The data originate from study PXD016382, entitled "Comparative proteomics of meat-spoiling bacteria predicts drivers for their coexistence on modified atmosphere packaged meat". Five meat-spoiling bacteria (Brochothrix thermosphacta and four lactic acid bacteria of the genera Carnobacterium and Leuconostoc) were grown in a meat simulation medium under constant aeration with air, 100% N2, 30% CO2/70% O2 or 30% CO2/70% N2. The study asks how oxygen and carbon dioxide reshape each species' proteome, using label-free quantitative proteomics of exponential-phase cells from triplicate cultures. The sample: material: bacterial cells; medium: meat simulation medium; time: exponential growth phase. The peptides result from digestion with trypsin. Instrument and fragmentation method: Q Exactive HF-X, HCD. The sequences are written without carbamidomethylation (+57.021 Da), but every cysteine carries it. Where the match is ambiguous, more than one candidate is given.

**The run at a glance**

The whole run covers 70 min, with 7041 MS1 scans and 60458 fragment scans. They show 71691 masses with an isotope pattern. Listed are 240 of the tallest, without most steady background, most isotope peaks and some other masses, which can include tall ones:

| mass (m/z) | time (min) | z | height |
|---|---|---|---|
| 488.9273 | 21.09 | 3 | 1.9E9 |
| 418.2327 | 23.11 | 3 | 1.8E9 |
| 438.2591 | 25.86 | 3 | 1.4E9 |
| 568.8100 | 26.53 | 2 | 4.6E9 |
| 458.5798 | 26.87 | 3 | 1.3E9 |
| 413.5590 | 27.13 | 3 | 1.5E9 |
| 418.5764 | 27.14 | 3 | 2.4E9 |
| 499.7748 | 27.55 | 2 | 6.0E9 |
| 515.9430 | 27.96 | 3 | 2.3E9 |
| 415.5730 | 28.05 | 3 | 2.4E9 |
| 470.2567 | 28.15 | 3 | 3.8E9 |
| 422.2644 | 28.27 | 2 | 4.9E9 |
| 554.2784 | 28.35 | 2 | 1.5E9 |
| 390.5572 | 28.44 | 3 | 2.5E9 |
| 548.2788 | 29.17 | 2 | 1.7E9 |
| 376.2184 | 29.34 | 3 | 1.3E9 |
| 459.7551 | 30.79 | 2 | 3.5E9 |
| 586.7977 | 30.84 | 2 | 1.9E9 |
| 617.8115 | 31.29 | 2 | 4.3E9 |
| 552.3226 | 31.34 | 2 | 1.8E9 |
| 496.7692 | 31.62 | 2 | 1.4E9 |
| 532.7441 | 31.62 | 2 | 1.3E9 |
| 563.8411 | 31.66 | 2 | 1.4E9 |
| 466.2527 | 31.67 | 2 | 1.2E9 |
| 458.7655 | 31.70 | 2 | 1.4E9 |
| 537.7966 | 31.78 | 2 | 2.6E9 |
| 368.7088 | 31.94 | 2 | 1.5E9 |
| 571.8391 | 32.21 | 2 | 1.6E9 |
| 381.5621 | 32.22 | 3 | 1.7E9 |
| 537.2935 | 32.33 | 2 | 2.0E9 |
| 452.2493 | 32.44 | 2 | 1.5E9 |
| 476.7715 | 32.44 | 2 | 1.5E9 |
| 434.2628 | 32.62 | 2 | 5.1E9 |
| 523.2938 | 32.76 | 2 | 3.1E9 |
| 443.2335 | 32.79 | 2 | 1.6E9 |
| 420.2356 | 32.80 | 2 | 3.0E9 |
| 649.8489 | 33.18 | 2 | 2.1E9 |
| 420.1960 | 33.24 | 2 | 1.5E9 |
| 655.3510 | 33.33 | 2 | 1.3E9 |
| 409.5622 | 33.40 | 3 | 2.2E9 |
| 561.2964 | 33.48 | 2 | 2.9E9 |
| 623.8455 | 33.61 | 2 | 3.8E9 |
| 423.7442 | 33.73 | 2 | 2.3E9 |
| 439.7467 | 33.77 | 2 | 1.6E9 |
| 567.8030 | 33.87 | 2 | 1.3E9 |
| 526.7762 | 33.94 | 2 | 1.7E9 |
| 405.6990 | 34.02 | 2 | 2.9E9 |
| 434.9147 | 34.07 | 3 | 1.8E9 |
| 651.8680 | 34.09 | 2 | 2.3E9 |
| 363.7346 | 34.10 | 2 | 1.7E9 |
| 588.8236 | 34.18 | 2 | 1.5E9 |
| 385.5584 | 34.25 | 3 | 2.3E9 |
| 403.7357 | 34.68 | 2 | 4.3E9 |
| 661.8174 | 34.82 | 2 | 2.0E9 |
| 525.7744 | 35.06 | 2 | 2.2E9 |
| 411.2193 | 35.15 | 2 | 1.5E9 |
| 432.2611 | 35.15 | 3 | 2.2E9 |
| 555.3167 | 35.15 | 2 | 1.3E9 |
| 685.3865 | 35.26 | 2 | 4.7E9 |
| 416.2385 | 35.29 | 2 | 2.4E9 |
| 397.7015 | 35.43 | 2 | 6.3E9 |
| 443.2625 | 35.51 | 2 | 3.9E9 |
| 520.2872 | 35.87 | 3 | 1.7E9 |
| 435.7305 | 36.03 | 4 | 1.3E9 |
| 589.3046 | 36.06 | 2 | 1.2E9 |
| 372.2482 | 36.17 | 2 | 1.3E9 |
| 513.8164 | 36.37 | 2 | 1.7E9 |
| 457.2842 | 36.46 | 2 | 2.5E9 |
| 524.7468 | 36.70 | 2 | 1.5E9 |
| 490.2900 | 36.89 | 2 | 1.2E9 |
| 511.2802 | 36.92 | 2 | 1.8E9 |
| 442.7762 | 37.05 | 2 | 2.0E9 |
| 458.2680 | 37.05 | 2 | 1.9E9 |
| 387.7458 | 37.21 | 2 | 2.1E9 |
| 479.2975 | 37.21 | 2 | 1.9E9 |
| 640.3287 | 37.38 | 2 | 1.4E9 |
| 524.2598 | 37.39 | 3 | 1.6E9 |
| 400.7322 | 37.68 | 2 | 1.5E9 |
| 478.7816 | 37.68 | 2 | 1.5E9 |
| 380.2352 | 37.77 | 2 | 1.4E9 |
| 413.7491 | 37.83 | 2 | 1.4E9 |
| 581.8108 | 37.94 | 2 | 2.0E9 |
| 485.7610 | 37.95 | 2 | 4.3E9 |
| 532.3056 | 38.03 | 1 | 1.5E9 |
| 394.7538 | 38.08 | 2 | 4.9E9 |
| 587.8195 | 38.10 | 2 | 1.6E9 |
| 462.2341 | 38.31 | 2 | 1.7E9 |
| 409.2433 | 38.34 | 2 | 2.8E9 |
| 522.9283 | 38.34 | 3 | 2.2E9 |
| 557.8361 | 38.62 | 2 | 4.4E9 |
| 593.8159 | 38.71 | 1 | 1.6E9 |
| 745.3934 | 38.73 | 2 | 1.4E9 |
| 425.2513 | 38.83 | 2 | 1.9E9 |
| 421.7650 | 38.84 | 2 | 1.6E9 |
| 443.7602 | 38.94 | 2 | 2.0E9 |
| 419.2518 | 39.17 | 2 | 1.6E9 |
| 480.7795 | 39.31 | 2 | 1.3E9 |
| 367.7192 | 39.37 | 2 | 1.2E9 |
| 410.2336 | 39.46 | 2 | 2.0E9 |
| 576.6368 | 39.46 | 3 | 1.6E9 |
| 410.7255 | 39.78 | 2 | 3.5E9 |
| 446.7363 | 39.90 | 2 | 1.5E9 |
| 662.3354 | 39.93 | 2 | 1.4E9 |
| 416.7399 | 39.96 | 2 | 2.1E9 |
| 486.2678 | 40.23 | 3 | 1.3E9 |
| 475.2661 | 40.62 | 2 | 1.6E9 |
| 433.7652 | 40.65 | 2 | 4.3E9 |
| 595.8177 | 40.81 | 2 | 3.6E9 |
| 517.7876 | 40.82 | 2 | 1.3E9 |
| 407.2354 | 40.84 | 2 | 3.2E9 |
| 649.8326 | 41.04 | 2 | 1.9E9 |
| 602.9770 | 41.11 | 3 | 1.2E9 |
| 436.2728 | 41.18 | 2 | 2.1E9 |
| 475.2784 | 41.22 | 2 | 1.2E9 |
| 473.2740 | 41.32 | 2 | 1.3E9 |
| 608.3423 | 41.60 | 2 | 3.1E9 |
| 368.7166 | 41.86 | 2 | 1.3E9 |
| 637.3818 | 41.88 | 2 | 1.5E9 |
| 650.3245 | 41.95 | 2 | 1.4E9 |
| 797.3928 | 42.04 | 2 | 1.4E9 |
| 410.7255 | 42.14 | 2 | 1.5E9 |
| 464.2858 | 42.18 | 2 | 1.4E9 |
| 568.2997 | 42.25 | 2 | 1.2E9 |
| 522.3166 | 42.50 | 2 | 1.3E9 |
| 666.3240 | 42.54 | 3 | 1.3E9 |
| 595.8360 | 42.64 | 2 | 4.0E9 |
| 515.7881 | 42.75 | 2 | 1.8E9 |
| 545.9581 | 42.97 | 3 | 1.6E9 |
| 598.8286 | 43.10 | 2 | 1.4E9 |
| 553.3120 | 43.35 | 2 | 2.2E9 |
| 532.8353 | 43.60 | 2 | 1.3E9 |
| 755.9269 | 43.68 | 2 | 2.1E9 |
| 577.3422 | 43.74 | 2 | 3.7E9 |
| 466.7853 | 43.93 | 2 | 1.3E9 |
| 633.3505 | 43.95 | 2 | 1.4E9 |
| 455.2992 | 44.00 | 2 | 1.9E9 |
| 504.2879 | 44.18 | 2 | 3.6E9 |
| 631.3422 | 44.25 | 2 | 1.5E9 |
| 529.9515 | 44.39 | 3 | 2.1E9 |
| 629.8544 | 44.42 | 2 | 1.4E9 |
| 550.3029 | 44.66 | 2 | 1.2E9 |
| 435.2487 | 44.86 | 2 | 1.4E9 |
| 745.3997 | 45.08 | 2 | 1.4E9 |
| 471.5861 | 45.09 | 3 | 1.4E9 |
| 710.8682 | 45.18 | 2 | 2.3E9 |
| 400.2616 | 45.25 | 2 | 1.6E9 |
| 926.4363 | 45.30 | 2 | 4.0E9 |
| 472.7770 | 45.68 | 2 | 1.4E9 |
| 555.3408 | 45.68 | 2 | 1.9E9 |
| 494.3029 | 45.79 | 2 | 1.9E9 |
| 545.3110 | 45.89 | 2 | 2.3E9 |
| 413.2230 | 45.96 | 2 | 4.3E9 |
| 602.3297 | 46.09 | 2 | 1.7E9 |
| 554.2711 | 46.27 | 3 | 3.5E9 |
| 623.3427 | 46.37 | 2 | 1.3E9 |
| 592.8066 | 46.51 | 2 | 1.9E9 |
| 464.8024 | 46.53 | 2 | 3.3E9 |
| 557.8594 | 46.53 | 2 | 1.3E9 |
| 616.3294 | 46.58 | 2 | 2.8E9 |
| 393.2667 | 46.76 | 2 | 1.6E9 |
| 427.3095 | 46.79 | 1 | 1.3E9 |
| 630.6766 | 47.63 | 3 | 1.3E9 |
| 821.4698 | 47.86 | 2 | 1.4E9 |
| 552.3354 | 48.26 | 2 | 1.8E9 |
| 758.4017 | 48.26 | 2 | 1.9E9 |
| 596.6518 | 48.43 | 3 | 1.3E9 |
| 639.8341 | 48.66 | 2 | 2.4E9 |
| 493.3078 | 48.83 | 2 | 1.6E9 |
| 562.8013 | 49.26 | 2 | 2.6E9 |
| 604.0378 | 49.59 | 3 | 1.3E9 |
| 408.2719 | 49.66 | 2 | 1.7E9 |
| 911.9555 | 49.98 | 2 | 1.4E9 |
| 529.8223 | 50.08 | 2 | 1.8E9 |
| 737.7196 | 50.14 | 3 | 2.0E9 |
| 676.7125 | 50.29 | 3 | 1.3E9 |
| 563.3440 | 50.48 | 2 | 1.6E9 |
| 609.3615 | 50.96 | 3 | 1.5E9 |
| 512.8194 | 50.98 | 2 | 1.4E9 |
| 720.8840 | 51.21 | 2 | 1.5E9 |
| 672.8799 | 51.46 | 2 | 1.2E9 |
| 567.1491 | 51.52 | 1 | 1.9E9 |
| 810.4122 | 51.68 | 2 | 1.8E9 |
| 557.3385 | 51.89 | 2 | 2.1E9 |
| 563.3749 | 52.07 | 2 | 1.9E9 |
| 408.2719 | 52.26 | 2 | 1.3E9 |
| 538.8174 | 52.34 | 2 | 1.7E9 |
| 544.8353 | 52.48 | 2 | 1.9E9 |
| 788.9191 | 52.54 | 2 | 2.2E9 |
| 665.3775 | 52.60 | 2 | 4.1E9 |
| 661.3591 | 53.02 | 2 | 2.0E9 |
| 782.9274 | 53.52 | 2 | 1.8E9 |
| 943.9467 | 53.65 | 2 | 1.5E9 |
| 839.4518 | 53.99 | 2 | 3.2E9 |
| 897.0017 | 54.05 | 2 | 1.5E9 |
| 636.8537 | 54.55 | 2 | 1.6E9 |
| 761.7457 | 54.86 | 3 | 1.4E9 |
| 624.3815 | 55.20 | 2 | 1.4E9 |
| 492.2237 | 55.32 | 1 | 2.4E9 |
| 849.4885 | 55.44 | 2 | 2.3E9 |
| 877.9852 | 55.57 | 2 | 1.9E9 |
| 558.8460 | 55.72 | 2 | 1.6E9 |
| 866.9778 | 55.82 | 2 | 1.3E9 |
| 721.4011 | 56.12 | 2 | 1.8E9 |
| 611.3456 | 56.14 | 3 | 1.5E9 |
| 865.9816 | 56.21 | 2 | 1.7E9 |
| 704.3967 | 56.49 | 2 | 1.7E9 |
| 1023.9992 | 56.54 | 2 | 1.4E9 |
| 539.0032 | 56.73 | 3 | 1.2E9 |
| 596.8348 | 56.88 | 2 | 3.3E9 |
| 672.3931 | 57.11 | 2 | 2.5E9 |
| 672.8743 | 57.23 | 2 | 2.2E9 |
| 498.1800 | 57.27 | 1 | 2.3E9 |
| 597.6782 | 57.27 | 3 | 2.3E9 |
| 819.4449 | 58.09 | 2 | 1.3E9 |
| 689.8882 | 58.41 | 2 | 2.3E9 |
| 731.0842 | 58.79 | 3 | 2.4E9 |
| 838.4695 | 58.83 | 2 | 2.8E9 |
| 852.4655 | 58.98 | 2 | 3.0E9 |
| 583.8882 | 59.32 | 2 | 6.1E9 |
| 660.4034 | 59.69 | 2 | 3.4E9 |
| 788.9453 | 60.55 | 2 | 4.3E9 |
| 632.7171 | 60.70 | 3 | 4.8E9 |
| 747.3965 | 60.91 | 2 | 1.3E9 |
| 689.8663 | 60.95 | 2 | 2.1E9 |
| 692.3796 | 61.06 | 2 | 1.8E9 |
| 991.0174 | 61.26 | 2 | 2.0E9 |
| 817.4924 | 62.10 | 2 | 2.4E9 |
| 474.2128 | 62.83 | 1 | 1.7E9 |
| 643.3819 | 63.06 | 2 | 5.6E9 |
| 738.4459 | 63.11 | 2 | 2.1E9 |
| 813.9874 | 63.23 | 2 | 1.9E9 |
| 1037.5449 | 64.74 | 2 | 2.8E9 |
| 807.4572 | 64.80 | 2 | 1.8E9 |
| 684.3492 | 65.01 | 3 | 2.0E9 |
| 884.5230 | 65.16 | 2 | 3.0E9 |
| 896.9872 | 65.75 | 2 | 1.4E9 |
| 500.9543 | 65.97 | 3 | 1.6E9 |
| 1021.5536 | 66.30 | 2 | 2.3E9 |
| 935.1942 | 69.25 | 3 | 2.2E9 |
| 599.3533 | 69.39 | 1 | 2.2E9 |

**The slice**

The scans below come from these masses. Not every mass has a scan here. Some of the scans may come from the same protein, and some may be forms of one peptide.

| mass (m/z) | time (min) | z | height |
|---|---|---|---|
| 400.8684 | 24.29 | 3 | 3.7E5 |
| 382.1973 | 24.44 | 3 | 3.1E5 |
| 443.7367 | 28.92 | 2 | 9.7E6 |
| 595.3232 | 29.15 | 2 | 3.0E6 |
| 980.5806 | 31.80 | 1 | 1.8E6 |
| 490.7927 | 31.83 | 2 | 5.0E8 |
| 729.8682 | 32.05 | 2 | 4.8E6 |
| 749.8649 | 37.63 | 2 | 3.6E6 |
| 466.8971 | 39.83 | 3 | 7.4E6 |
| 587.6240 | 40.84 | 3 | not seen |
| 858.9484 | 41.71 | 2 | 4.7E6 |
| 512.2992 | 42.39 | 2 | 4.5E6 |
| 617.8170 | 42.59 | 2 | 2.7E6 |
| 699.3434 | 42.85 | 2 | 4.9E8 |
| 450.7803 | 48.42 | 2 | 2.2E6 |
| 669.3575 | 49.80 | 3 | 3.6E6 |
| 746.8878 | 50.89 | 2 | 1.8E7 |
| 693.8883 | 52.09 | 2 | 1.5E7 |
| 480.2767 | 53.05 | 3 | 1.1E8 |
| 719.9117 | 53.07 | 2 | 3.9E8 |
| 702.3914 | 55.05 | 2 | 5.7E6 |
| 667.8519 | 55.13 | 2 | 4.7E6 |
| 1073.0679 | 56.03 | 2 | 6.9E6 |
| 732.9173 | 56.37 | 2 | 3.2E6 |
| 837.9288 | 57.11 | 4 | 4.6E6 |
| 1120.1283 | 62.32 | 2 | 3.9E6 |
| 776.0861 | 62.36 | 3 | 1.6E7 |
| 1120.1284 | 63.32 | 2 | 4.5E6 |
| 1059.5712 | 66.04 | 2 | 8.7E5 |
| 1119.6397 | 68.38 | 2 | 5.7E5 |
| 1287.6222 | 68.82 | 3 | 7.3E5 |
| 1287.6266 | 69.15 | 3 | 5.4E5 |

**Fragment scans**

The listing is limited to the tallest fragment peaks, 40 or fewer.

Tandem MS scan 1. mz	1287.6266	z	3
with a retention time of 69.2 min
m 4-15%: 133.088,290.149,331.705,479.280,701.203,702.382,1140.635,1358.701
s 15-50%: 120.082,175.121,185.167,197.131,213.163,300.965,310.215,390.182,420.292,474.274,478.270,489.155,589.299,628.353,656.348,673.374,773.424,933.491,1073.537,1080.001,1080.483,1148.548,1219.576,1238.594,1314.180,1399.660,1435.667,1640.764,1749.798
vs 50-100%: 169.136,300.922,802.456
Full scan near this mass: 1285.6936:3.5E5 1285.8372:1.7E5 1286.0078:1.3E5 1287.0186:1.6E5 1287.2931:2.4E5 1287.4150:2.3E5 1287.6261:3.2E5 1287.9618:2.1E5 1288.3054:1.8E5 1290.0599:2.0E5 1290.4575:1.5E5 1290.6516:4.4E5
Identified fragments: y1 +R = 175.121 | y2 +D = 290.149 | y4 +AI = 474.274 | y5 +D = 589.299 | y6 +L = 702.382 | y7 +A = 773.424 | y10 +CNT = 1148.548 | y11 +A = 1219.576 | y13 +DT = 1435.667 | b4 = 390.182 | b7 +IGL = 673.374 | b7-NH3 = 656.348 | imm F = 120.082
Shortlist: {"GFNAIGLPGTIDNDISGTDFTIGFDTACNTALDAIDR via the M+2 peak": "about even", "GFNAIGLPGTIDN(deam)DISGTDFTIGFDTACNTALDAIDR via the M+1 peak": "less likely"}
A deamidated peptide is hard to tell from a heavier isotope of the unmodified one.

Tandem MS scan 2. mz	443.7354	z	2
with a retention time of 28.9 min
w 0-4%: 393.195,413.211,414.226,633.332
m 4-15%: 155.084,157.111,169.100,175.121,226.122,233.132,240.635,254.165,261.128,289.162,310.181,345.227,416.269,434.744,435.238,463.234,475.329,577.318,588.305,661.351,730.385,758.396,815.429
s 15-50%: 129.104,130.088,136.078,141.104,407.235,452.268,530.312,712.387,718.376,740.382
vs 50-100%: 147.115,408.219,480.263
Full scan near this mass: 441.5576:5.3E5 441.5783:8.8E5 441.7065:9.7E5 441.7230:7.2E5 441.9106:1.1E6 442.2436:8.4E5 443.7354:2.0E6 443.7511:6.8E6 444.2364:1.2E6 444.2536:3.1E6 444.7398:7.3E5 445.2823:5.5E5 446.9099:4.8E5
Identified fragments: y1 +R = 175.121 | y3 +AV = 345.227 | y4 +A = 416.269 | y5 +N = 530.312 | y6 +M = 661.351 | y7 +G = 718.376 | y8 +P = 815.429 | y8 2+ = 408.219 | b2 +AP = 169.100 | b3 +G = 226.122 | y1-H2O = 157.111 | a2 = 141.104
Shortlist: {"APGMNAAVR": "almost certain"}

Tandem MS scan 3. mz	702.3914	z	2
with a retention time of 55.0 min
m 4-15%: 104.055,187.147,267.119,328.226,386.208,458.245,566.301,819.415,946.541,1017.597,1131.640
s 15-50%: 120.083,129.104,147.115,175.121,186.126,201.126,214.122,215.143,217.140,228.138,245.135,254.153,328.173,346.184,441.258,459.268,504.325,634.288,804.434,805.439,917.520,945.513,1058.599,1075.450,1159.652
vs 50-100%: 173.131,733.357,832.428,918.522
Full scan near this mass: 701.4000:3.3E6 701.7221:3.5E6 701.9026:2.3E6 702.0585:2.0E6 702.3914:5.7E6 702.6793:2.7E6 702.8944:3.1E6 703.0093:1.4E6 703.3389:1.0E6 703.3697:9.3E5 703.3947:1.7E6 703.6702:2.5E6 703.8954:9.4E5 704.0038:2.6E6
Identified fragments: y1 +R = 175.121 | y5 = 634.288 | y6 +V = 733.357 | y7 +V = 832.428 | y8 +I = 945.513 | y9 +L = 1058.599 | y10 +T = 1159.652 | b2 +ML = 245.135 | b3 +T = 346.184 | b4 +L = 459.268 | b3-H2O = 328.173 | b4-H2O = 441.258 | a2 = 217.140 | int(LT-CO) = 187.147 | int(LT) = 215.143 | int(LTL) = 328.226 | imm M = 104.055
Shortlist: {"MLTLIVVSENER": "almost certain"}

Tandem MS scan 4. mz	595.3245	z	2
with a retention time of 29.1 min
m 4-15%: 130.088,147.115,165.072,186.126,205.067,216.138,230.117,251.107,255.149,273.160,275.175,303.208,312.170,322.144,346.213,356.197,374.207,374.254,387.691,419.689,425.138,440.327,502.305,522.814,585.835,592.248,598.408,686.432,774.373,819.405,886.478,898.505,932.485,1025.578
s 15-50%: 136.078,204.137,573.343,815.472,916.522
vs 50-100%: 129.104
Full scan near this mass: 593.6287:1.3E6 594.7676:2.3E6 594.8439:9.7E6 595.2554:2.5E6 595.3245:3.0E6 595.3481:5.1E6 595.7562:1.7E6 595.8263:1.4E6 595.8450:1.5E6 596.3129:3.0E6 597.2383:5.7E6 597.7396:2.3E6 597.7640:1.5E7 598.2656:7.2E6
Identified fragments: no assignments
Shortlist: no confident match

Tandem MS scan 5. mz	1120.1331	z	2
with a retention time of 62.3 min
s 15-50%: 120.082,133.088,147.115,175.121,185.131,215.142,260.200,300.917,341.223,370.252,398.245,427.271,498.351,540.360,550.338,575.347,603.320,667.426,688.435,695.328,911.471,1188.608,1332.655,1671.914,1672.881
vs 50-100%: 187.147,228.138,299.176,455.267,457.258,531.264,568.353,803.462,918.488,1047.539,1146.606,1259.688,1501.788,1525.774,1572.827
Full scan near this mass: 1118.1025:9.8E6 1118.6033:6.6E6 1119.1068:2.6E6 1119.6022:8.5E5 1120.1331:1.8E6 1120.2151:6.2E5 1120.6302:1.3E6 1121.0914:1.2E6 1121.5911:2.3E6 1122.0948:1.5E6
Identified fragments: y1 +K = 147.115 | y2 +L = 260.200 | y5 +TDV = 575.347 | y6 +I = 688.435 | y7 +D = 803.462 | y8 +N(deam) = 918.488 | y9 +E = 1047.539 | y10 +V = 1146.606 | y11 +I = 1259.688 | y13 +NQ = 1501.788 | y14 +A = 1572.827 | y15 +V = 1671.914 | b3 +GGL = 228.138 | b4 +A = 299.176 | b5 +V = 398.245 | b6 +G = 455.267 | b7 +I = 568.353 | b8 +V = 667.426 | b7-H2O = 550.338 | a5 = 370.252 | a6 = 427.271 | a7 = 540.360 | int(LA) = 185.131 | int(IT-CO) = 187.147 | int(IT) = 215.142 | int(QIV) = 341.223
Shortlist: {"GGLAVGIVANQIVEN(deam)DITDVLK": "almost certain"}

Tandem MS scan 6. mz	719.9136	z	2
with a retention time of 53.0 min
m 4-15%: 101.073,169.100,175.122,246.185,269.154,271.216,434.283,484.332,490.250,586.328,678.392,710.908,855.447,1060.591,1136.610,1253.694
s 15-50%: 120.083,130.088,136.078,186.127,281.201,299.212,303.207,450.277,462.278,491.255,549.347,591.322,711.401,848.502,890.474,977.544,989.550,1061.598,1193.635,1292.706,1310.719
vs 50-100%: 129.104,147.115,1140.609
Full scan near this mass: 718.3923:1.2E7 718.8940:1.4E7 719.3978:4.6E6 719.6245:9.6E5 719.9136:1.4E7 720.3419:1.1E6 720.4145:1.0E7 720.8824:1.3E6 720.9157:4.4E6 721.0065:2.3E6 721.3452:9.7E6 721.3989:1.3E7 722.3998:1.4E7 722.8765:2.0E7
Identified fragments: y1 +K = 147.115 | y2 +V = 246.185 | y3 +G = 303.207 | y4 +F = 450.277 | y5 +V = 549.347 | y6 +E = 678.392 | y8 +GL = 848.502 | y9 +E = 977.544 | y10 +Y = 1140.609 | y11 +I = 1253.694 | y12 +G = 1310.719 | b2 +KG = 186.127 | b3 +I = 299.212 | b4 +Y = 462.278 | b5 +E = 591.322 | b8 +GLE = 890.474 | b9 +V = 989.550 | b10 +F = 1136.610 | b11 +G = 1193.635 | b12 +V = 1292.706 | y1-H2O = 129.104 | y1-NH3 = 130.088 | b2-NH3 = 169.100 | b3-H2O = 281.201 | a3 = 271.216 | a4 = 434.283 | precursor-H2O 2+ = 710.908 | precursor-NH3 2+ = 711.401 | imm F = 120.083 | imm Y = 136.078
Shortlist: {"KGIYEGLEVFGVK": "almost certain"}

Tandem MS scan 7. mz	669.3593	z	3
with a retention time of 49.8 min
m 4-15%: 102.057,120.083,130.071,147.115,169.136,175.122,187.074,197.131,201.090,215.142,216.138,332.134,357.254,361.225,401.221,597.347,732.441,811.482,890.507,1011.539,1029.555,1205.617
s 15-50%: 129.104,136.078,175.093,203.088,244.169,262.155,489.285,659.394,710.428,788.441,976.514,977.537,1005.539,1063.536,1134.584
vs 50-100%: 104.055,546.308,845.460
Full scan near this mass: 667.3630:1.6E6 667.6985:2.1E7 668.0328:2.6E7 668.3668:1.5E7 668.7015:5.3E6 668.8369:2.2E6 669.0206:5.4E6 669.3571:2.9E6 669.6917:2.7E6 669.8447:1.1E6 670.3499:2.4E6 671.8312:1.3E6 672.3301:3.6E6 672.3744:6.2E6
Identified fragments: y1 +R = 175.122 | y2 +S = 262.155 | y3 +V = 361.225 | y4 +Q = 489.285 | y5 +G = 546.308 | y6 +L = 659.394 | y7 +E = 788.441 | y8 +G = 845.460 | y10 +SM = 1063.536 | b2 +SK = 216.138 | b4 +GQ = 401.221 | b6 +PV = 597.347 | b7 +I = 710.428 | b8 +T = 811.482 | b10 +MS = 1029.555 | b10-H2O = 1011.539 | int(PV-CO) = 169.136 | int(GE) = 187.074 | int(PV) = 197.131 | int(IT) = 215.142 | imm E = 102.057 | imm M = 104.055
Shortlist: {"SKGQPVITMSMGELGQVSR via the M+1 peak": "almost certain"}

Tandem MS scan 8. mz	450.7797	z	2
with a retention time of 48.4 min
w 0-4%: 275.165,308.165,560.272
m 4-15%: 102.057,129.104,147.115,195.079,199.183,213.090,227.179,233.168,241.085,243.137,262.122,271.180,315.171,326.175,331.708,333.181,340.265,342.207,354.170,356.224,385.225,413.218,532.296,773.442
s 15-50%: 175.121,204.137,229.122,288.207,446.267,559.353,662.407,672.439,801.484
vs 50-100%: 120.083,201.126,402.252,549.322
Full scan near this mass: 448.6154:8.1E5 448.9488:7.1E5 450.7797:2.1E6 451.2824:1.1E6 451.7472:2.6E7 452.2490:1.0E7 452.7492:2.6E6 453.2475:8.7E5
Identified fragments: y1 +K = 147.115 | y2 +G = 204.137 | y3 +E = 333.181 | y4 +L = 446.267 | y5 +L = 559.353 | y6 +L = 672.439 | y7 +E = 801.484 | b2 +VE = 229.122 | b3 +L = 342.207 | y1-H2O = 129.104 | y3-H2O = 315.171 | a2 = 201.126 | int(LLL) = 340.265 | int(ELL) = 356.224 | imm E = 102.057
Shortlist: {"VELLLEGK": "almost certain"}

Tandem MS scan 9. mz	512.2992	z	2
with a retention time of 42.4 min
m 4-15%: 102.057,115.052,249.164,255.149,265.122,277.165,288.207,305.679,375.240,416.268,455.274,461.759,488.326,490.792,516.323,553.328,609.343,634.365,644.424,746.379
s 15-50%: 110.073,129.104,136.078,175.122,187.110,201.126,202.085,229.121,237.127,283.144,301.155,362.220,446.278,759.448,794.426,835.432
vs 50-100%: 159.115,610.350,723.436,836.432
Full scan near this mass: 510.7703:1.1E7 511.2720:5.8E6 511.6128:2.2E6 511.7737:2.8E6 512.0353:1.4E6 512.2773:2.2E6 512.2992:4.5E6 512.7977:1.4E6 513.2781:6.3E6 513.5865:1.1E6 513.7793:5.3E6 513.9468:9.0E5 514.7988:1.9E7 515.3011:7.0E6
Identified fragments: y1 +R = 175.122 | y3 +IQ = 416.268 | y4 +H = 553.328 | y4 2+ = 277.165 | y5 +G = 610.350 | y5 2+ = 305.679 | y6 +L = 723.436 | y6 2+ = 362.220 | y8 2+ +SV = 455.274 | b1 +(carb)-A = 115.052 | b2 +S = 202.085 | b3 +V = 301.155 | b3-H2O = 283.144 | imm H = 110.073
Shortlist: {"(carb)-ASVLGHIQR": "highly likely"}

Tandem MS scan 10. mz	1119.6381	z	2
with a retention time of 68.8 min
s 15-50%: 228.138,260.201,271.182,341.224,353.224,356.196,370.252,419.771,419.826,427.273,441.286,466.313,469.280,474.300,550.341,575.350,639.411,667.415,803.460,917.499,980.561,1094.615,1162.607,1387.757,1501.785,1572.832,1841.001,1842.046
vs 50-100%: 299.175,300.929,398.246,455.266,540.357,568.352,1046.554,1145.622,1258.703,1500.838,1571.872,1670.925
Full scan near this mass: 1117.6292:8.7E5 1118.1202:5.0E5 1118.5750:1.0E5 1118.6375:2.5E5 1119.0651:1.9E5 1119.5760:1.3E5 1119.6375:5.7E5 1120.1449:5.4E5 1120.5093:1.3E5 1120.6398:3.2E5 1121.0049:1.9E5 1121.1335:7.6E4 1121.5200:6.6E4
Relative to scan 5, this peptide measures about 0.99 Da lighter. Recurring here: scan 5's b4, b5, b6, b7, b8, y2, y5 and y7. Shifted by that mass: scan 5's y8 to 917.499, y9 to 1046.554, y10 to 1145.622, y11 to 1258.703, y15 to 1670.925.
Identified fragments: y2 +LK = 260.201 | y4 +DV = 474.300 | y5 +T = 575.350 | y7 +DI = 803.460 | y8 +N = 917.499 | y9 +E = 1046.554 | y10 +V = 1145.622 | y11 +I = 1258.703 | y13 +NQ = 1500.838 | y14 +A = 1571.872 | y15 +V = 1670.925 | y17 +GI = 1841.001 | b3 +GGL = 228.138 | b4 +A = 299.175 | b5 +V = 398.246 | b6 +G = 455.266 | b7 +I = 568.352 | b8 +V = 667.415 | b11 +ANQ = 980.561 | b7-H2O = 550.341 | a4 = 271.182 | a5 = 370.252 | a6 = 427.273 | a7 = 540.357 | int(QIV) = 341.224 | int(NQI) = 356.196
Shortlist: {"GGLAVGIVANQIVENDITDVLK": "almost certain"}

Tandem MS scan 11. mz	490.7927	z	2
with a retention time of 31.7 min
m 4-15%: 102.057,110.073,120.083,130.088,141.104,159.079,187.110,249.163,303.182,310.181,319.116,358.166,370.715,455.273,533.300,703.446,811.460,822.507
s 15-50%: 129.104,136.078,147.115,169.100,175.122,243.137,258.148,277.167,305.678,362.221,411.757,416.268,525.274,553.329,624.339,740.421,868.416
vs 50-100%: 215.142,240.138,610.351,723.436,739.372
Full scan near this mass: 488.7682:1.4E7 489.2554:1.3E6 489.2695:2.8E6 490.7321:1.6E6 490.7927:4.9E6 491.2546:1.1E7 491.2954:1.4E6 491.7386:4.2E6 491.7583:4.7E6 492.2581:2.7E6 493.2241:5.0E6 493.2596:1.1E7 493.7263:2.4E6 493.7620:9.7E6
Against scan 9, the neutral mass is about 43.01 Da lighter. Recurring here: that scan's y3, y4, y4 2+, y5, y5 2+, y6, y6 2+ and y8 2+. Moved by the same mass: scan 9's b3 to 258.148.
Identified fragments: y1 +R = 175.122 | y2 +Q = 303.182 | y3 +I = 416.268 | y4 +H = 553.329 | y4 2+ = 277.167 | y5 +G = 610.351 | y5 2+ = 305.678 | y6 +L = 723.436 | y6 2+ = 362.221 | y7 +V = 822.507 | y7 2+ = 411.757 | y8 2+ +S = 455.273 | b2 +AS = 159.079 | b3 +V = 258.148 | b3-H2O = 240.138 | int(SV-H2O) = 169.100 | int(SV) = 187.110 | imm H = 110.073
Shortlist: {"ASVLGHIQR": "almost certain"}

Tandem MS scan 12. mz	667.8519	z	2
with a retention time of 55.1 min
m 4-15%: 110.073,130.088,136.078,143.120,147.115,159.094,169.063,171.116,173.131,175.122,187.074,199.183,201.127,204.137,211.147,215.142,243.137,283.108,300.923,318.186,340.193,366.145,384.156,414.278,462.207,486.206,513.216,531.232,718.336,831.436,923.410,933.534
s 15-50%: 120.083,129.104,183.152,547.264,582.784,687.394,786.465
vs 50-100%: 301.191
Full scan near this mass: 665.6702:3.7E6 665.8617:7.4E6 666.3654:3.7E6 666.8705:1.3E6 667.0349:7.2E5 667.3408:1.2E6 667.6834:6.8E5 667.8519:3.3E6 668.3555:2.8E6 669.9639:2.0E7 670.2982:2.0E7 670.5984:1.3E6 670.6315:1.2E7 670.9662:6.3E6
Identified fragments: y1 +K = 147.115 | y2 +G = 204.137 | y3 +P = 301.191 | y4 +L = 414.278 | y6 +SW = 687.394 | y7 +V = 786.465 | y8 +F = 933.534 | b2 +EG = 187.074 | y1-H2O = 129.104 | y1-NH3 = 130.088 | b2-H2O = 169.063 | b3-H2O = 283.108 | b4-H2O = 384.156 | b5-H2O = 531.232 | int(LP-CO) = 183.152 | int(LP) = 211.147 | imm F = 120.083 | imm W = 159.094
Shortlist: {"EGNTFVSWLPGK": "almost certain"}

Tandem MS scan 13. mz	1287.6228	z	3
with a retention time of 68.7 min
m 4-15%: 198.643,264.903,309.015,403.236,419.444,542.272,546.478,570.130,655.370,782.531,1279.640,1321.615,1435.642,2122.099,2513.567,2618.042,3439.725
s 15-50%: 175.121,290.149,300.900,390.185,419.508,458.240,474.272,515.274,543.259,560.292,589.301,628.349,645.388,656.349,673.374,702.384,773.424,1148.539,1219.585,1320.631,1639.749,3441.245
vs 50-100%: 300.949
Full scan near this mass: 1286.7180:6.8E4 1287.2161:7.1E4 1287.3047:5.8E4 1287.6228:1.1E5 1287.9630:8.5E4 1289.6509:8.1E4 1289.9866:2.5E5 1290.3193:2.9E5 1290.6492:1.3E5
Identified fragments: y1 +R = 175.121 | y2 +D = 290.149 | y3 +I = 403.236 | y4 +A = 474.272 | y5 +D = 589.301 | y6 +L = 702.384 | y7 +A = 773.424 | y10 +CNT = 1148.539 | y11 +A = 1219.585 | y12 +T = 1320.631 | y15 +GFD = 1639.749 | b4 = 390.185 | b6 +IG = 560.292 | b7 +L = 673.374 | b6-H2O = 542.272 | b6-NH3 = 543.259 | b7-H2O = 655.370 | b7-NH3 = 656.349
Shortlist: {"GFNAIGLPGTIDN(deam)DISGTDFTIGFDTACNTALDAIDR via the M+1 peak": "more likely than not", "GFNAIGLPGTIDNDISGTDFTIGFDTACNTALDAIDR via the M+2 peak": "less likely"}
A deamidated peptide is hard to tell from a heavier isotope of the unmodified one.

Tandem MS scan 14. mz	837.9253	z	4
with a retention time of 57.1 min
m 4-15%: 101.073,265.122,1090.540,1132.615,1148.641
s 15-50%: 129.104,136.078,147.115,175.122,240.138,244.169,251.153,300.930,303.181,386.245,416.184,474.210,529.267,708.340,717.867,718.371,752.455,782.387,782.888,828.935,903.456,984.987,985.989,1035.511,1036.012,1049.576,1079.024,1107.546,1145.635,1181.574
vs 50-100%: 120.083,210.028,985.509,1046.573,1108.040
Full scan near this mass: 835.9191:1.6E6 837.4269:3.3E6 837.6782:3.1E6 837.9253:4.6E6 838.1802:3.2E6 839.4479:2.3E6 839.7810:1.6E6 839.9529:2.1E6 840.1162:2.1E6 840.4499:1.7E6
Identified fragments: y1 +R = 175.122 | y2 +Q = 303.181 | y5 +EFE = 708.340 | y8 +PLK = 1046.573 | y11 2+ +CDL = 717.867 | y12 2+ +E = 782.387 | y14 2+ +EL = 903.456 | y15 2+ +Y = 984.987 | y16 2+ +T = 1035.511 | y17 2+ +S = 1079.024 | y18 2+ +G = 1107.546 | b11 = 1132.615 | int(QTDA) = 416.184 | imm Q = 101.073 | imm F = 120.083 | imm Y = 136.078 | y11 2+ iso1 = 718.371 | y12 2+ iso1 = 782.888 | y16 2+ iso1 = 1036.012 | y18 2+ iso1 = 1108.040
Shortlist: {"LKGLQTDASAFGSTYELECDLPLKEFEQR via the M+3 peak": "highly likely"}

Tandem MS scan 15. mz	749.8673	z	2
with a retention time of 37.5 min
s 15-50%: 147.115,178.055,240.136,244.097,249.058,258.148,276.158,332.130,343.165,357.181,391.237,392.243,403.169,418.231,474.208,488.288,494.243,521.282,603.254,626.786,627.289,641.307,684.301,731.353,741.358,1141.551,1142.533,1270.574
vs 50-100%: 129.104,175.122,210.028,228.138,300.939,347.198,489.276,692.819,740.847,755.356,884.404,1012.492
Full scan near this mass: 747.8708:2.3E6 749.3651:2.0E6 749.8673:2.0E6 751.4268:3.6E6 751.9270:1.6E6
Identified fragments: no assignments
Shortlist: no peptide assigned

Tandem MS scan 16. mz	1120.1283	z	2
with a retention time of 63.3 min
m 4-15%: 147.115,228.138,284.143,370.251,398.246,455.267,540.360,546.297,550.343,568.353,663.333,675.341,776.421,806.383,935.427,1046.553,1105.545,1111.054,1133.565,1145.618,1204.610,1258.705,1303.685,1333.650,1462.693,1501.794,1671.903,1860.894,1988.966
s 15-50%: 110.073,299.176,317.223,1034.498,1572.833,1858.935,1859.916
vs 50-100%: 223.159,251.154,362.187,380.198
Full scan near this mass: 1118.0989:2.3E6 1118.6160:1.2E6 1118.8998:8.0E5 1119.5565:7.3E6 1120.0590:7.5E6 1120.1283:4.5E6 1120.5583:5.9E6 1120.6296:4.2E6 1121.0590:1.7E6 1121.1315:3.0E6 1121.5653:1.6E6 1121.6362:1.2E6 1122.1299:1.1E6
The same precursor as scan 5. A modification may sit on another residue here, which would move the fragments between the two sites. Recurring here: that scan's b4, b5, b6, b7, y1, y13, y14 and y15.
Identified fragments: y1 +K = 147.115 | y9 = 1046.553 | y10 +V = 1145.618 | y11 +I = 1258.705 | y13 +N(deam)Q = 1501.794 | y14 +A = 1572.833 | y15 +V = 1671.903 | b3 +GGL = 228.138 | b4 +A = 299.176 | b5 +V = 398.246 | b6 +G = 455.267 | b7 +I = 568.353 | b7-H2O = 550.343 | a5 = 370.251 | a7 = 540.360
Shortlist: {"GGLAVGIVAN(deam)QIVENDITDVLK": "highly likely", "GGLAVGIVANQ(deam)IVENDITDVLK": "less likely"}
The doubt is over which residue is modified.

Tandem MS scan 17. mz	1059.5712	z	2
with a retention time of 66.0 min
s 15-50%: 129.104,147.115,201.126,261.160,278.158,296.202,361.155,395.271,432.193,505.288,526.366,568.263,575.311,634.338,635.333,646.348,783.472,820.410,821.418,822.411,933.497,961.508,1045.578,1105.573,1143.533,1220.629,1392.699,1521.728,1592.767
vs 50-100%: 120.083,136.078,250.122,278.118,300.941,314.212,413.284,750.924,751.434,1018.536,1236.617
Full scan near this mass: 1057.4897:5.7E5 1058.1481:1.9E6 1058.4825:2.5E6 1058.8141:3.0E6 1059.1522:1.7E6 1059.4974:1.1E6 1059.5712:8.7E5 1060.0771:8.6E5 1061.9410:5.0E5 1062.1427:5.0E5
Identified fragments: y1 +K = 147.115 | y5 = 575.311 | y6 +A = 646.348 | y9 +PAF = 961.508 | y10 +G = 1018.536 | y11 +S = 1105.573 | y12 +M = 1236.617 | y14 +GV = 1392.699 | y15 +E = 1521.728 | y16 +A = 1592.767 | b2 +SI = 201.126 | b3 +I = 314.212 | b4 +V = 413.284 | b5 +L = 526.366 | b8 +AEG = 783.472 | y1-H2O = 129.104 | b3-H2O = 296.202 | b4-H2O = 395.271 | imm F = 120.083
Shortlist: {"SIIVLAEGVMSGPAFAAELDK": "almost certain"}

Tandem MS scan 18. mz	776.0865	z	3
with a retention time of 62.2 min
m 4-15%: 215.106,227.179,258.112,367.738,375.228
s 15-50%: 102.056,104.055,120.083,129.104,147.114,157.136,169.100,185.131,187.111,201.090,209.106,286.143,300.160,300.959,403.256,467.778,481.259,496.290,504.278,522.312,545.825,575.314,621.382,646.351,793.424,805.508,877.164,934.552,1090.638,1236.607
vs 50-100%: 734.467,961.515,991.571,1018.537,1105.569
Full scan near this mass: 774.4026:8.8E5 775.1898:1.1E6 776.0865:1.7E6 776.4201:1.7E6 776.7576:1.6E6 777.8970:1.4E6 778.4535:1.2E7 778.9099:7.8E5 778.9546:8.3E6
Compared with scan 17, the neutral mass is about 208.11 Da heavier. Shared peaks include that scan's y1, y5, y6, y9, y10, y11 and y12. Moved by the same mass: that scan's b3 to 522.312 (b5 here), b4 to 621.382 (b6 here), b5 to 734.467 (b7 here), b8 to 991.571 (b10 here).
Identified fragments: y1 +K = 147.114 | y3 +LD = 375.228 | y4 +E = 504.278 | y5 +A = 575.314 | y6 +A = 646.351 | y7 +F = 793.424 | y9 +PA = 961.515 | y9 2+ = 481.259 | y10 +G = 1018.537 | y11 +S = 1105.569 | y12 +M = 1236.607 | b2 +AH = 209.106 | b5 +SII = 522.312 | b6 +V = 621.382 | b7 +L = 734.467 | b7 2+ = 367.738 | b8 +A = 805.508 | b8 2+ = 403.256 | b9 +E = 934.552 | b9 2+ = 467.778 | b10 +G = 991.571 | b10 2+ = 496.290 | b11 +V = 1090.638 | b11 2+ = 545.825 | y1-H2O = 129.104 | int(LA-CO) = 157.136 | int(PA) = 169.100 | int(LA) = 185.131 | int(AE) = 201.090 | int(II) = 227.179 | int(AEG) = 258.112 | int(EGV) = 286.143 | imm E = 102.056 | imm M = 104.055 | imm F = 120.083
Shortlist: {"AHSIIVLAEGVMSGPAFAAELDK": "almost certain"}

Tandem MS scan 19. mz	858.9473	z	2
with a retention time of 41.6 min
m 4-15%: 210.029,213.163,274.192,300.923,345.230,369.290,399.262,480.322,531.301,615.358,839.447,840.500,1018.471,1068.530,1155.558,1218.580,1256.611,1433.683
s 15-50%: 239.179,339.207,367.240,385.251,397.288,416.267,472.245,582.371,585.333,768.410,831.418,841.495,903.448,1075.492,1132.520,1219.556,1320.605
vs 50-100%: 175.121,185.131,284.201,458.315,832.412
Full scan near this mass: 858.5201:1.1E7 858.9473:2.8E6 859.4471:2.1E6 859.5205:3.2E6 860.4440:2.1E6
Against scan 2, the neutral mass is about 830.42 Da heavier. Recurring here: scan 2's y1, y3 and y4.
Identified fragments: y1 +R = 175.121 | y2 +V = 274.192 | y3 +A = 345.230 | y4 +A = 416.267 | y5 +N(deam) = 531.301 | y8 +PGM(ox) = 832.412 | y9 +A = 903.448 | y10 +D = 1018.471 | y11 +G = 1075.492 | y12 +G = 1132.520 | y13 +S = 1219.556 | y14 +T = 1320.605 | y15 +L = 1433.683 | b2 +IA = 185.131 | b3 +V = 284.201 | b4 +L = 397.288 | y8-CH4SO = 768.410 | y9-CH4SO = 839.447 | y12-CH4SO = 1068.530 | y13-CH4SO = 1155.558 | y14-CH4SO = 1256.611 | b5-H2O = 480.322 | a4 = 369.290 | int(VL) = 213.163 | int(AVLT) = 385.251
Shortlist: {"IAVLTSGGDAPGM(ox)N(deam)AAVR": "about even", "IAVLTSGGDAP(ox)GMN(deam)AAVR": "less likely"}
The doubt is over which residue is modified.

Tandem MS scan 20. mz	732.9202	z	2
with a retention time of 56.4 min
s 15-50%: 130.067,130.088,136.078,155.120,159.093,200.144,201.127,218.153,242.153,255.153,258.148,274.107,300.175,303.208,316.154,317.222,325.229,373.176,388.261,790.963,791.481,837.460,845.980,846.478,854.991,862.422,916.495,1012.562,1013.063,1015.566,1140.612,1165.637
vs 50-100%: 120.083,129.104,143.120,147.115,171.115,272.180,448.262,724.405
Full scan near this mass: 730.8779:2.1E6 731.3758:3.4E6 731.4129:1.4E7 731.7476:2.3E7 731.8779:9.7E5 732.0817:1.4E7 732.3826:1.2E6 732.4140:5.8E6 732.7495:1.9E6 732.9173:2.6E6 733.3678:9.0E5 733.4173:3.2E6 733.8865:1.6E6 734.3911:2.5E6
Identified fragments: y1 +K = 147.115 | y3 +GV = 303.208 | y7 = 791.481 | y10 +YEG = 1140.612 | b1 +(+26)-K = 155.120 | b3 +GI = 325.229 | b8 = 916.495 | b9 +V = 1015.566 | y1-H2O = 129.104 | y1-NH3 = 130.088 | precursor-NH3 2+ = 724.405 | imm F = 120.083 | imm Y = 136.078
Shortlist: {"(+26)-KGIYEGLEVFGVK": "less likely"}

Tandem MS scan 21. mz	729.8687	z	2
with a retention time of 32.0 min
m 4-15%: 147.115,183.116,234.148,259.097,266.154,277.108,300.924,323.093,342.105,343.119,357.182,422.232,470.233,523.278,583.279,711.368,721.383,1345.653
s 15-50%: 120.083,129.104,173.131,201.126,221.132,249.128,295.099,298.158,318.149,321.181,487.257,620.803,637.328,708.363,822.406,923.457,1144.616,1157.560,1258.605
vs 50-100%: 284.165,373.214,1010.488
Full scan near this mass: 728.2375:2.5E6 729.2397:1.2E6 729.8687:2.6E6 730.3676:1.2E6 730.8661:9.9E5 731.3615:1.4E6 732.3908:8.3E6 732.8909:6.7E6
Identified fragments: y1 +K = 147.115 | y2 +S = 234.148 | y3 +S = 321.181 | y4 +T = 422.232 | y5 +T = 523.278 | y7 +AN = 708.363 | y9 +TN = 923.457 | y10 +S = 1010.488 | y11 +F = 1157.560 | y12 +T = 1258.605 | y13 +S = 1345.653 | b2 +IS = 201.126 | b6 = 637.328 | b8 +NA = 822.406 | y1-H2O = 129.104 | y12-H2O 2+ = 620.803 | b2-H2O = 183.116 | b3-H2O = 284.165 | a2 = 173.131 | int(TF-CO) = 221.132 | int(TF) = 249.128 | imm F = 120.083
Shortlist: {"ISTFSTNANTTSSK": "almost certain"}

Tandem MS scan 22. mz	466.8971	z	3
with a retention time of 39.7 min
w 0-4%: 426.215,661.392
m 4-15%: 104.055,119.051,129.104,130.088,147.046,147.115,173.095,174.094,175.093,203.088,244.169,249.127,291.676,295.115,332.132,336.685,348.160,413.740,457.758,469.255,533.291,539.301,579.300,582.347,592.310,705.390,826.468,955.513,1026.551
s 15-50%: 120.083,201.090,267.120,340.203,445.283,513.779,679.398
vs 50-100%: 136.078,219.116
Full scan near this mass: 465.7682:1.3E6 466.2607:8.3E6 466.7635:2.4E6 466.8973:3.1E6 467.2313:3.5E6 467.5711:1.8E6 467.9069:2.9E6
Identified fragments: y1 +K = 147.115 | y4 +GQL = 445.283 | y1-NH3 = 130.088 | imm F = 120.083 | imm Y = 136.078
Shortlist: {"YPEFASEEGQLK via the M+1 peak": "about even"}

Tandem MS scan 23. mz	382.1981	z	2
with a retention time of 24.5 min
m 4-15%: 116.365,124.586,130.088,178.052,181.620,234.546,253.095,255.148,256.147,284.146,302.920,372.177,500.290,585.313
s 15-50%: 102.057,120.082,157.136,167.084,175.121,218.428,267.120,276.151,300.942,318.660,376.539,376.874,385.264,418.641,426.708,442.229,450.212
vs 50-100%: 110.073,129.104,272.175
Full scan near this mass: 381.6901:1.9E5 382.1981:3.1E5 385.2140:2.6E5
Identified fragments: no assignments
Shortlist: not identified

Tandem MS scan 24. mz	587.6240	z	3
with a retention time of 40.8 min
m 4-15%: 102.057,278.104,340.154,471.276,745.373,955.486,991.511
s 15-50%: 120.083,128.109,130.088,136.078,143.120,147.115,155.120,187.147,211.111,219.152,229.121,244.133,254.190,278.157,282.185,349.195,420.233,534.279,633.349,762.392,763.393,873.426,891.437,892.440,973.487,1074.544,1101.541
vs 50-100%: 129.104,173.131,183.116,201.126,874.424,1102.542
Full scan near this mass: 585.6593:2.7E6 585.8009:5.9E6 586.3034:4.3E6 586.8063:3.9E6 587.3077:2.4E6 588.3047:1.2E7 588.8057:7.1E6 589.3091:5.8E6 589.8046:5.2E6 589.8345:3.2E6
Identified fragments: y1 +K = 147.115 | y2 +M = 278.157 | y1-NH3 = 130.088 | a2 = 219.152 | imm F = 120.083 | imm Y = 136.078
Shortlist: {"FVLKDESQADDAYMK via the M+1 peak": "about even"}

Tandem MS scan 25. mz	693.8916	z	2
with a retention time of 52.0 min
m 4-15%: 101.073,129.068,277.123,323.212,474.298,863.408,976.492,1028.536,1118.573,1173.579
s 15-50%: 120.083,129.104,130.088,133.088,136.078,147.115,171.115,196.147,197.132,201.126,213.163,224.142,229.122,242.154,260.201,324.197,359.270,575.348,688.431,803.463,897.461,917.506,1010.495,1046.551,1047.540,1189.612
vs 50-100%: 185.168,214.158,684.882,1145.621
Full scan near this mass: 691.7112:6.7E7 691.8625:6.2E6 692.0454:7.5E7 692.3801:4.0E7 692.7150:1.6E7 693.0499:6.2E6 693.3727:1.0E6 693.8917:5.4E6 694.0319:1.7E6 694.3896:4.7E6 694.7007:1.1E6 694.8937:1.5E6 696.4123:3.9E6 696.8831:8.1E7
Compared with scan 10, the neutral mass is about 851.49 Da lighter. Recurring here: scan 10's y2, y4, y5, y7, y8, y9 and y10.
Identified fragments: y1 +K = 147.115 | y2 +L = 260.201 | y3 +V = 359.270 | y4 +D = 474.298 | y5 +T = 575.348 | y6 +I = 688.431 | y7 +D = 803.463 | y8 +N = 917.506 | y9 +E = 1046.551 | y10 +V = 1145.621 | b2 +QI = 242.154 | y1-H2O = 129.104 | y1-NH3 = 130.088 | y9-H2O = 1028.536 | b2-H2O = 224.142 | b3-H2O = 323.212 | b3-NH3 = 324.197 | b9-H2O = 1010.495 | a1 = 101.073 | a2 = 214.158 | precursor-H2O 2+ = 684.882 | int(IV-CO) = 185.168 | int(VE-CO) = 201.126 | int(IV) = 213.163 | int(VE) = 229.122
Shortlist: {"QIVENDITDVLK": "almost certain"}

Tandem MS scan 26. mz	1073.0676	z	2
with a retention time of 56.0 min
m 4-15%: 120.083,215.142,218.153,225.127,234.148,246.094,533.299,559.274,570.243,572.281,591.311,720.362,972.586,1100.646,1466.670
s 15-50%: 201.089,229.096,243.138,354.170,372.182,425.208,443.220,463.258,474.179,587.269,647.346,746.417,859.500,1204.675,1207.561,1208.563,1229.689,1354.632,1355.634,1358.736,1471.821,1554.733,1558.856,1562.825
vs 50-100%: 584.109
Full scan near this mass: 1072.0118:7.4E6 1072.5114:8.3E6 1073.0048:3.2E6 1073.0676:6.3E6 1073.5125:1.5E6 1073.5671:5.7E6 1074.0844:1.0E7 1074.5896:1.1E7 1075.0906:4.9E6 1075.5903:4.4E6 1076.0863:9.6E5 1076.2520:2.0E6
Identified fragments: y2 +AK = 218.153 | y5 +SEV = 533.299 | y6 +N = 647.346 | y7 +V = 746.417 | y8 +L = 859.500 | y9 +L = 972.586 | y10 +Q = 1100.646 | y11 +E = 1229.689 | y12 +E = 1358.736 | y13 +I = 1471.821 | y14 +S = 1558.856 | b2 +MN = 246.094 | b4 +NN = 474.179 | b5 +L = 587.269 | b5-NH3 = 570.243 | a5 = 559.274
Shortlist: {"MNNNLSIEEQLLVNSEVAK": "almost certain"}
Looks chimeric with: ELEAFAQFGSDLDEQTQSK, 2+, precursor 1072.01. Ions: y2 = 234.148 | b2 = 243.138 | b3 = 372.182 | b4 = 443.220 | y4 = 463.258 | y6 = 720.362 | y11 = 1207.561 | y12 = 1354.632

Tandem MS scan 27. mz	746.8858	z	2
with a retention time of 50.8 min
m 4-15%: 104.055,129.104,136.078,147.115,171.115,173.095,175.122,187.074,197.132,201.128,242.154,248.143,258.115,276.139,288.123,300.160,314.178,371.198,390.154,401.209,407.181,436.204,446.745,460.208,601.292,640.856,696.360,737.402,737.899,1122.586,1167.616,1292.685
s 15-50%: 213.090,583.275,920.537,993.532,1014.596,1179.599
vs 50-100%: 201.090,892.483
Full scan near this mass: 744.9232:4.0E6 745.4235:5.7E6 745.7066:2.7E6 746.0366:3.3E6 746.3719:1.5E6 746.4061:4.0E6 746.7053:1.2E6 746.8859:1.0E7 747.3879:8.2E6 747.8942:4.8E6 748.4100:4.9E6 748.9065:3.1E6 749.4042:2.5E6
Identified fragments: y1 +R = 175.122 | y3 +TC = 436.204 | y4 +F = 583.275 | y5 +I = 696.360 | y7 +PV = 892.483 | y7 2+ = 446.745 | y8 +T = 993.532 | y9 +E = 1122.586 | y10 +G = 1179.599 | y11 +I = 1292.685 | b2 +AE = 201.090 | b3 +I = 314.178 | b4 +G = 371.198 | b6 +ET = 601.292 | a2 = 173.095 | int(IG) = 171.115 | int(GE) = 187.074 | int(PV) = 197.132 | int(GET) = 288.123 | int(EIG) = 300.160 | int(IGET) = 401.209
Shortlist: {"AEIGETPVIFTCR": "almost certain"}

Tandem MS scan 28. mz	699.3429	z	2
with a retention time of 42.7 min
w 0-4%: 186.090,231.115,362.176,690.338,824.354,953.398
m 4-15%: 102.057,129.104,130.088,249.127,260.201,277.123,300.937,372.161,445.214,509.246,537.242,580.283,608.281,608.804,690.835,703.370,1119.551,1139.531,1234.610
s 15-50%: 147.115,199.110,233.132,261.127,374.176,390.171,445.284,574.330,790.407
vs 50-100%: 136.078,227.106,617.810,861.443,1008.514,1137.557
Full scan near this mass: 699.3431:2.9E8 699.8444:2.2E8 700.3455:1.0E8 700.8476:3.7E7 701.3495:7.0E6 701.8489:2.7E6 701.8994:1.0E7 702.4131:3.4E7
Identified fragments: y1 +K = 147.115 | y2 +L = 260.201 | y4 +GQ = 445.284 | y5 +E = 574.330 | y6 +E = 703.370 | y7 +S = 790.407 | y8 +A = 861.443 | y9 +F = 1008.514 | y10 +E = 1137.557 | y11 +P = 1234.610 | y11 2+ = 617.810 | b2 +YP = 261.127 | b3 +E = 390.171 | b4 +F = 537.242 | b5 +A = 608.281 | b7 +SE = 824.354 | b8 +E = 953.398 | y1-H2O = 129.104 | y1-NH3 = 130.088 | y10-H2O = 1119.551 | y11-H2O 2+ = 608.804 | b3-H2O = 372.161 | a2 = 233.132 | a3 = 362.176 | a4 = 509.246 | a5 = 580.283 | precursor-H2O 2+ = 690.338 | precursor-NH3 2+ = 690.835 | int(GQ) = 186.090 | int(PE-CO) = 199.110 | int(PE) = 227.106 | int(EF-CO) = 249.127 | int(EF) = 277.123 | int(PEF) = 374.176 | int(PEFA) = 445.214 | imm E = 102.057 | imm Y = 136.078
Shortlist: {"YPEFASEEGQLK": "almost certain"}

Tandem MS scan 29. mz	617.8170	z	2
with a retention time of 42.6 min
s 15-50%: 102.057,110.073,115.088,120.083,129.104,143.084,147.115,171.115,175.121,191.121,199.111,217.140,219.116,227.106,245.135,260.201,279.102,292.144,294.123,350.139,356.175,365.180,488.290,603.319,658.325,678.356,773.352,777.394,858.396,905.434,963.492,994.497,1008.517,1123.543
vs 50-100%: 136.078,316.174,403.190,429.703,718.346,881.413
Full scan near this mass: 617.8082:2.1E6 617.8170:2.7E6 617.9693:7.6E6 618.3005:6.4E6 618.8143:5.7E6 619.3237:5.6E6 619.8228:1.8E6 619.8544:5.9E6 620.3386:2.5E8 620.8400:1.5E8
Identified fragments: no assignments
Shortlist: no confident match

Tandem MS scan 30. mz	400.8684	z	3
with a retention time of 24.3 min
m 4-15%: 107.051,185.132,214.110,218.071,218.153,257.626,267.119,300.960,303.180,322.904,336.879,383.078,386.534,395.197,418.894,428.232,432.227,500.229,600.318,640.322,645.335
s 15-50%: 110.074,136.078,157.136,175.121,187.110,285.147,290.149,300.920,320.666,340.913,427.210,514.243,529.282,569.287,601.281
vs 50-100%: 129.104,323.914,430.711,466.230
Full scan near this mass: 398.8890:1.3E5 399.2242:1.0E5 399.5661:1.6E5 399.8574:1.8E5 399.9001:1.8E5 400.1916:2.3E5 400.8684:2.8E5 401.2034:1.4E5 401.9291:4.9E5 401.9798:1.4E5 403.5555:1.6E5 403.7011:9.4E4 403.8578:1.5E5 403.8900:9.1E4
Identified fragments: y1 +R = 175.121 | y2 +D = 290.149 | y3 +H = 427.210 | y3 2+ = 214.110 | y4 +S = 514.243 | y4 2+ = 257.626 | y5 +S = 601.281 | b3 +(carb)-IRD = 428.232 | b4 +T = 529.282 | b5 +A = 600.318 | a1 = 129.104 | precursor-NH3 3+ = 395.197 | imm H = 110.074
Shortlist: {"(carb)-IRDTASSHDR": "more likely than not"}

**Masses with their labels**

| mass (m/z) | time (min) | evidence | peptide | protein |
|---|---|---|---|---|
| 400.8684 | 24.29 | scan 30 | (carb)-IRDTASSHDR (uncertain) | pfkA, if the peptide is right |
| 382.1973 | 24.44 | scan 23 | unassigned | - |
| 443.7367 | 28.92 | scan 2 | APGMNAAVR | pfkA |
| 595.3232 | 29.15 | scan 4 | unassigned | - |
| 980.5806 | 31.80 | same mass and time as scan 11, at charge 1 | ASVLGHIQR | pfkA |
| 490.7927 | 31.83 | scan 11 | ASVLGHIQR | pfkA |
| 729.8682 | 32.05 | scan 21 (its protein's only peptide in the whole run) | ISTFSTNANTTSSK | PTS beta-glucoside transporter subunit EIIBCA (A0A1D2L529) (rests on one peptide) |
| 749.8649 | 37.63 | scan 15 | unassigned | - |
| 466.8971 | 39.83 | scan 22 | YPEFASEEGQLK via the M+1 peak (only a guess) | pfkA, if the peptide is right |
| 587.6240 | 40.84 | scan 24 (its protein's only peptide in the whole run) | FVLKDESQADDAYMK via the M+1 peak (only a guess) | PTS beta-glucoside transporter subunit EIIBCA (A0A1D2L529), if the peptide is right (rests on one peptide) |
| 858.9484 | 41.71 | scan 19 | IAVLTSGGDAPGM(ox)N(deam)AAVR (site uncertain) | pfkA |
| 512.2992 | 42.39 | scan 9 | (carb)-ASVLGHIQR | pfkA |
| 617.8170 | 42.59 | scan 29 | unassigned | - |
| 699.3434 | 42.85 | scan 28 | YPEFASEEGQLK | pfkA |
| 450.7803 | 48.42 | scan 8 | VELLLEGK | pfkA |
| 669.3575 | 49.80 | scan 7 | SKGQPVITMSMGELGQVSR via the M+1 peak | aroD |
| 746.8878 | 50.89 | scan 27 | AEIGETPVIFTCR | aroD |
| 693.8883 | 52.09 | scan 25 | QIVENDITDVLK | pfkA |
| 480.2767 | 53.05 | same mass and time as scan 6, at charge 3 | KGIYEGLEVFGVK | pfkA |
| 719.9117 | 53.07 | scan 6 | KGIYEGLEVFGVK | pfkA |
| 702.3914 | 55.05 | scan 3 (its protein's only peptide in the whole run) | MLTLIVVSENER | N-acetyltransferase (A0A1D2K413) (rests on one peptide) |
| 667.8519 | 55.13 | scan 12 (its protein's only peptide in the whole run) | EGNTFVSWLPGK | DUF1617 domain-containing protein (A0A1D2LTP6) (rests on one peptide) |
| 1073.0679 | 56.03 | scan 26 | MNNNLSIEEQLLVNSEVAK | TM2 domain-containing protein (A0A1D2KJI8) |
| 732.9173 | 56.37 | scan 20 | (+26)-KGIYEGLEVFGVK (only a guess) | pfkA, if the peptide is right |
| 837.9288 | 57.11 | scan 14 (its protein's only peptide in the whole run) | LKGLQTDASAFGSTYELECDLPLKEFEQR via the M+3 peak | N-acetyltransferase (A0A1D2K413) (rests on one peptide) |
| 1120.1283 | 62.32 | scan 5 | GGLAVGIVANQIVEN(deam)DITDVLK | pfkA |
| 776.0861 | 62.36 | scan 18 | AHSIIVLAEGVMSGPAFAAELDK | pfkA |
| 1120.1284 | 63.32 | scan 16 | GGLAVGIVAN(deam)QIVENDITDVLK (site uncertain) | pfkA |
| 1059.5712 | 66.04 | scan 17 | SIIVLAEGVMSGPAFAAELDK | pfkA |
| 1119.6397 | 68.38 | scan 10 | GGLAVGIVANQIVENDITDVLK | pfkA |
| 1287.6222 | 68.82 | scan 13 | GFNAIGLPGTIDN(deam)DISGTDFTIGFDTACNTALDAIDR via the M+1 peak (uncertain) | pfkA |
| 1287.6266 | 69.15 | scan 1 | GFNAIGLPGTIDNDISGTDFTIGFDTACNTALDAIDR via the M+2 peak (uncertain) | pfkA |

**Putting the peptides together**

- Scans 1, 2, 5, 6, 8, 9, 10, 11, 13, 16, 17, 18, 19, 25 and 28: 11 peptides of ATP-dependent 6-phosphofructokinase (pfkA, A0A1D2KC71). These scans cover residues 4-21, 26-38, 73-84, 116-152, 214-236, 244-252 and 272-301 of its 319 residues. Scans 20, 22 and 30 may belong here too.
- Scans 3 and 14: 2 peptides of N-acetyltransferase (CNY62_00145, A0A1D2K413). These scans cover residues 19-47 and 119-130 of its 166 residues.
- Scans 7 and 27: 2 peptides of 3-dehydroquinate dehydratase (aroD, A0A1D2KP01). These scans cover residues 73-85 and 198-216 of its 250 residues.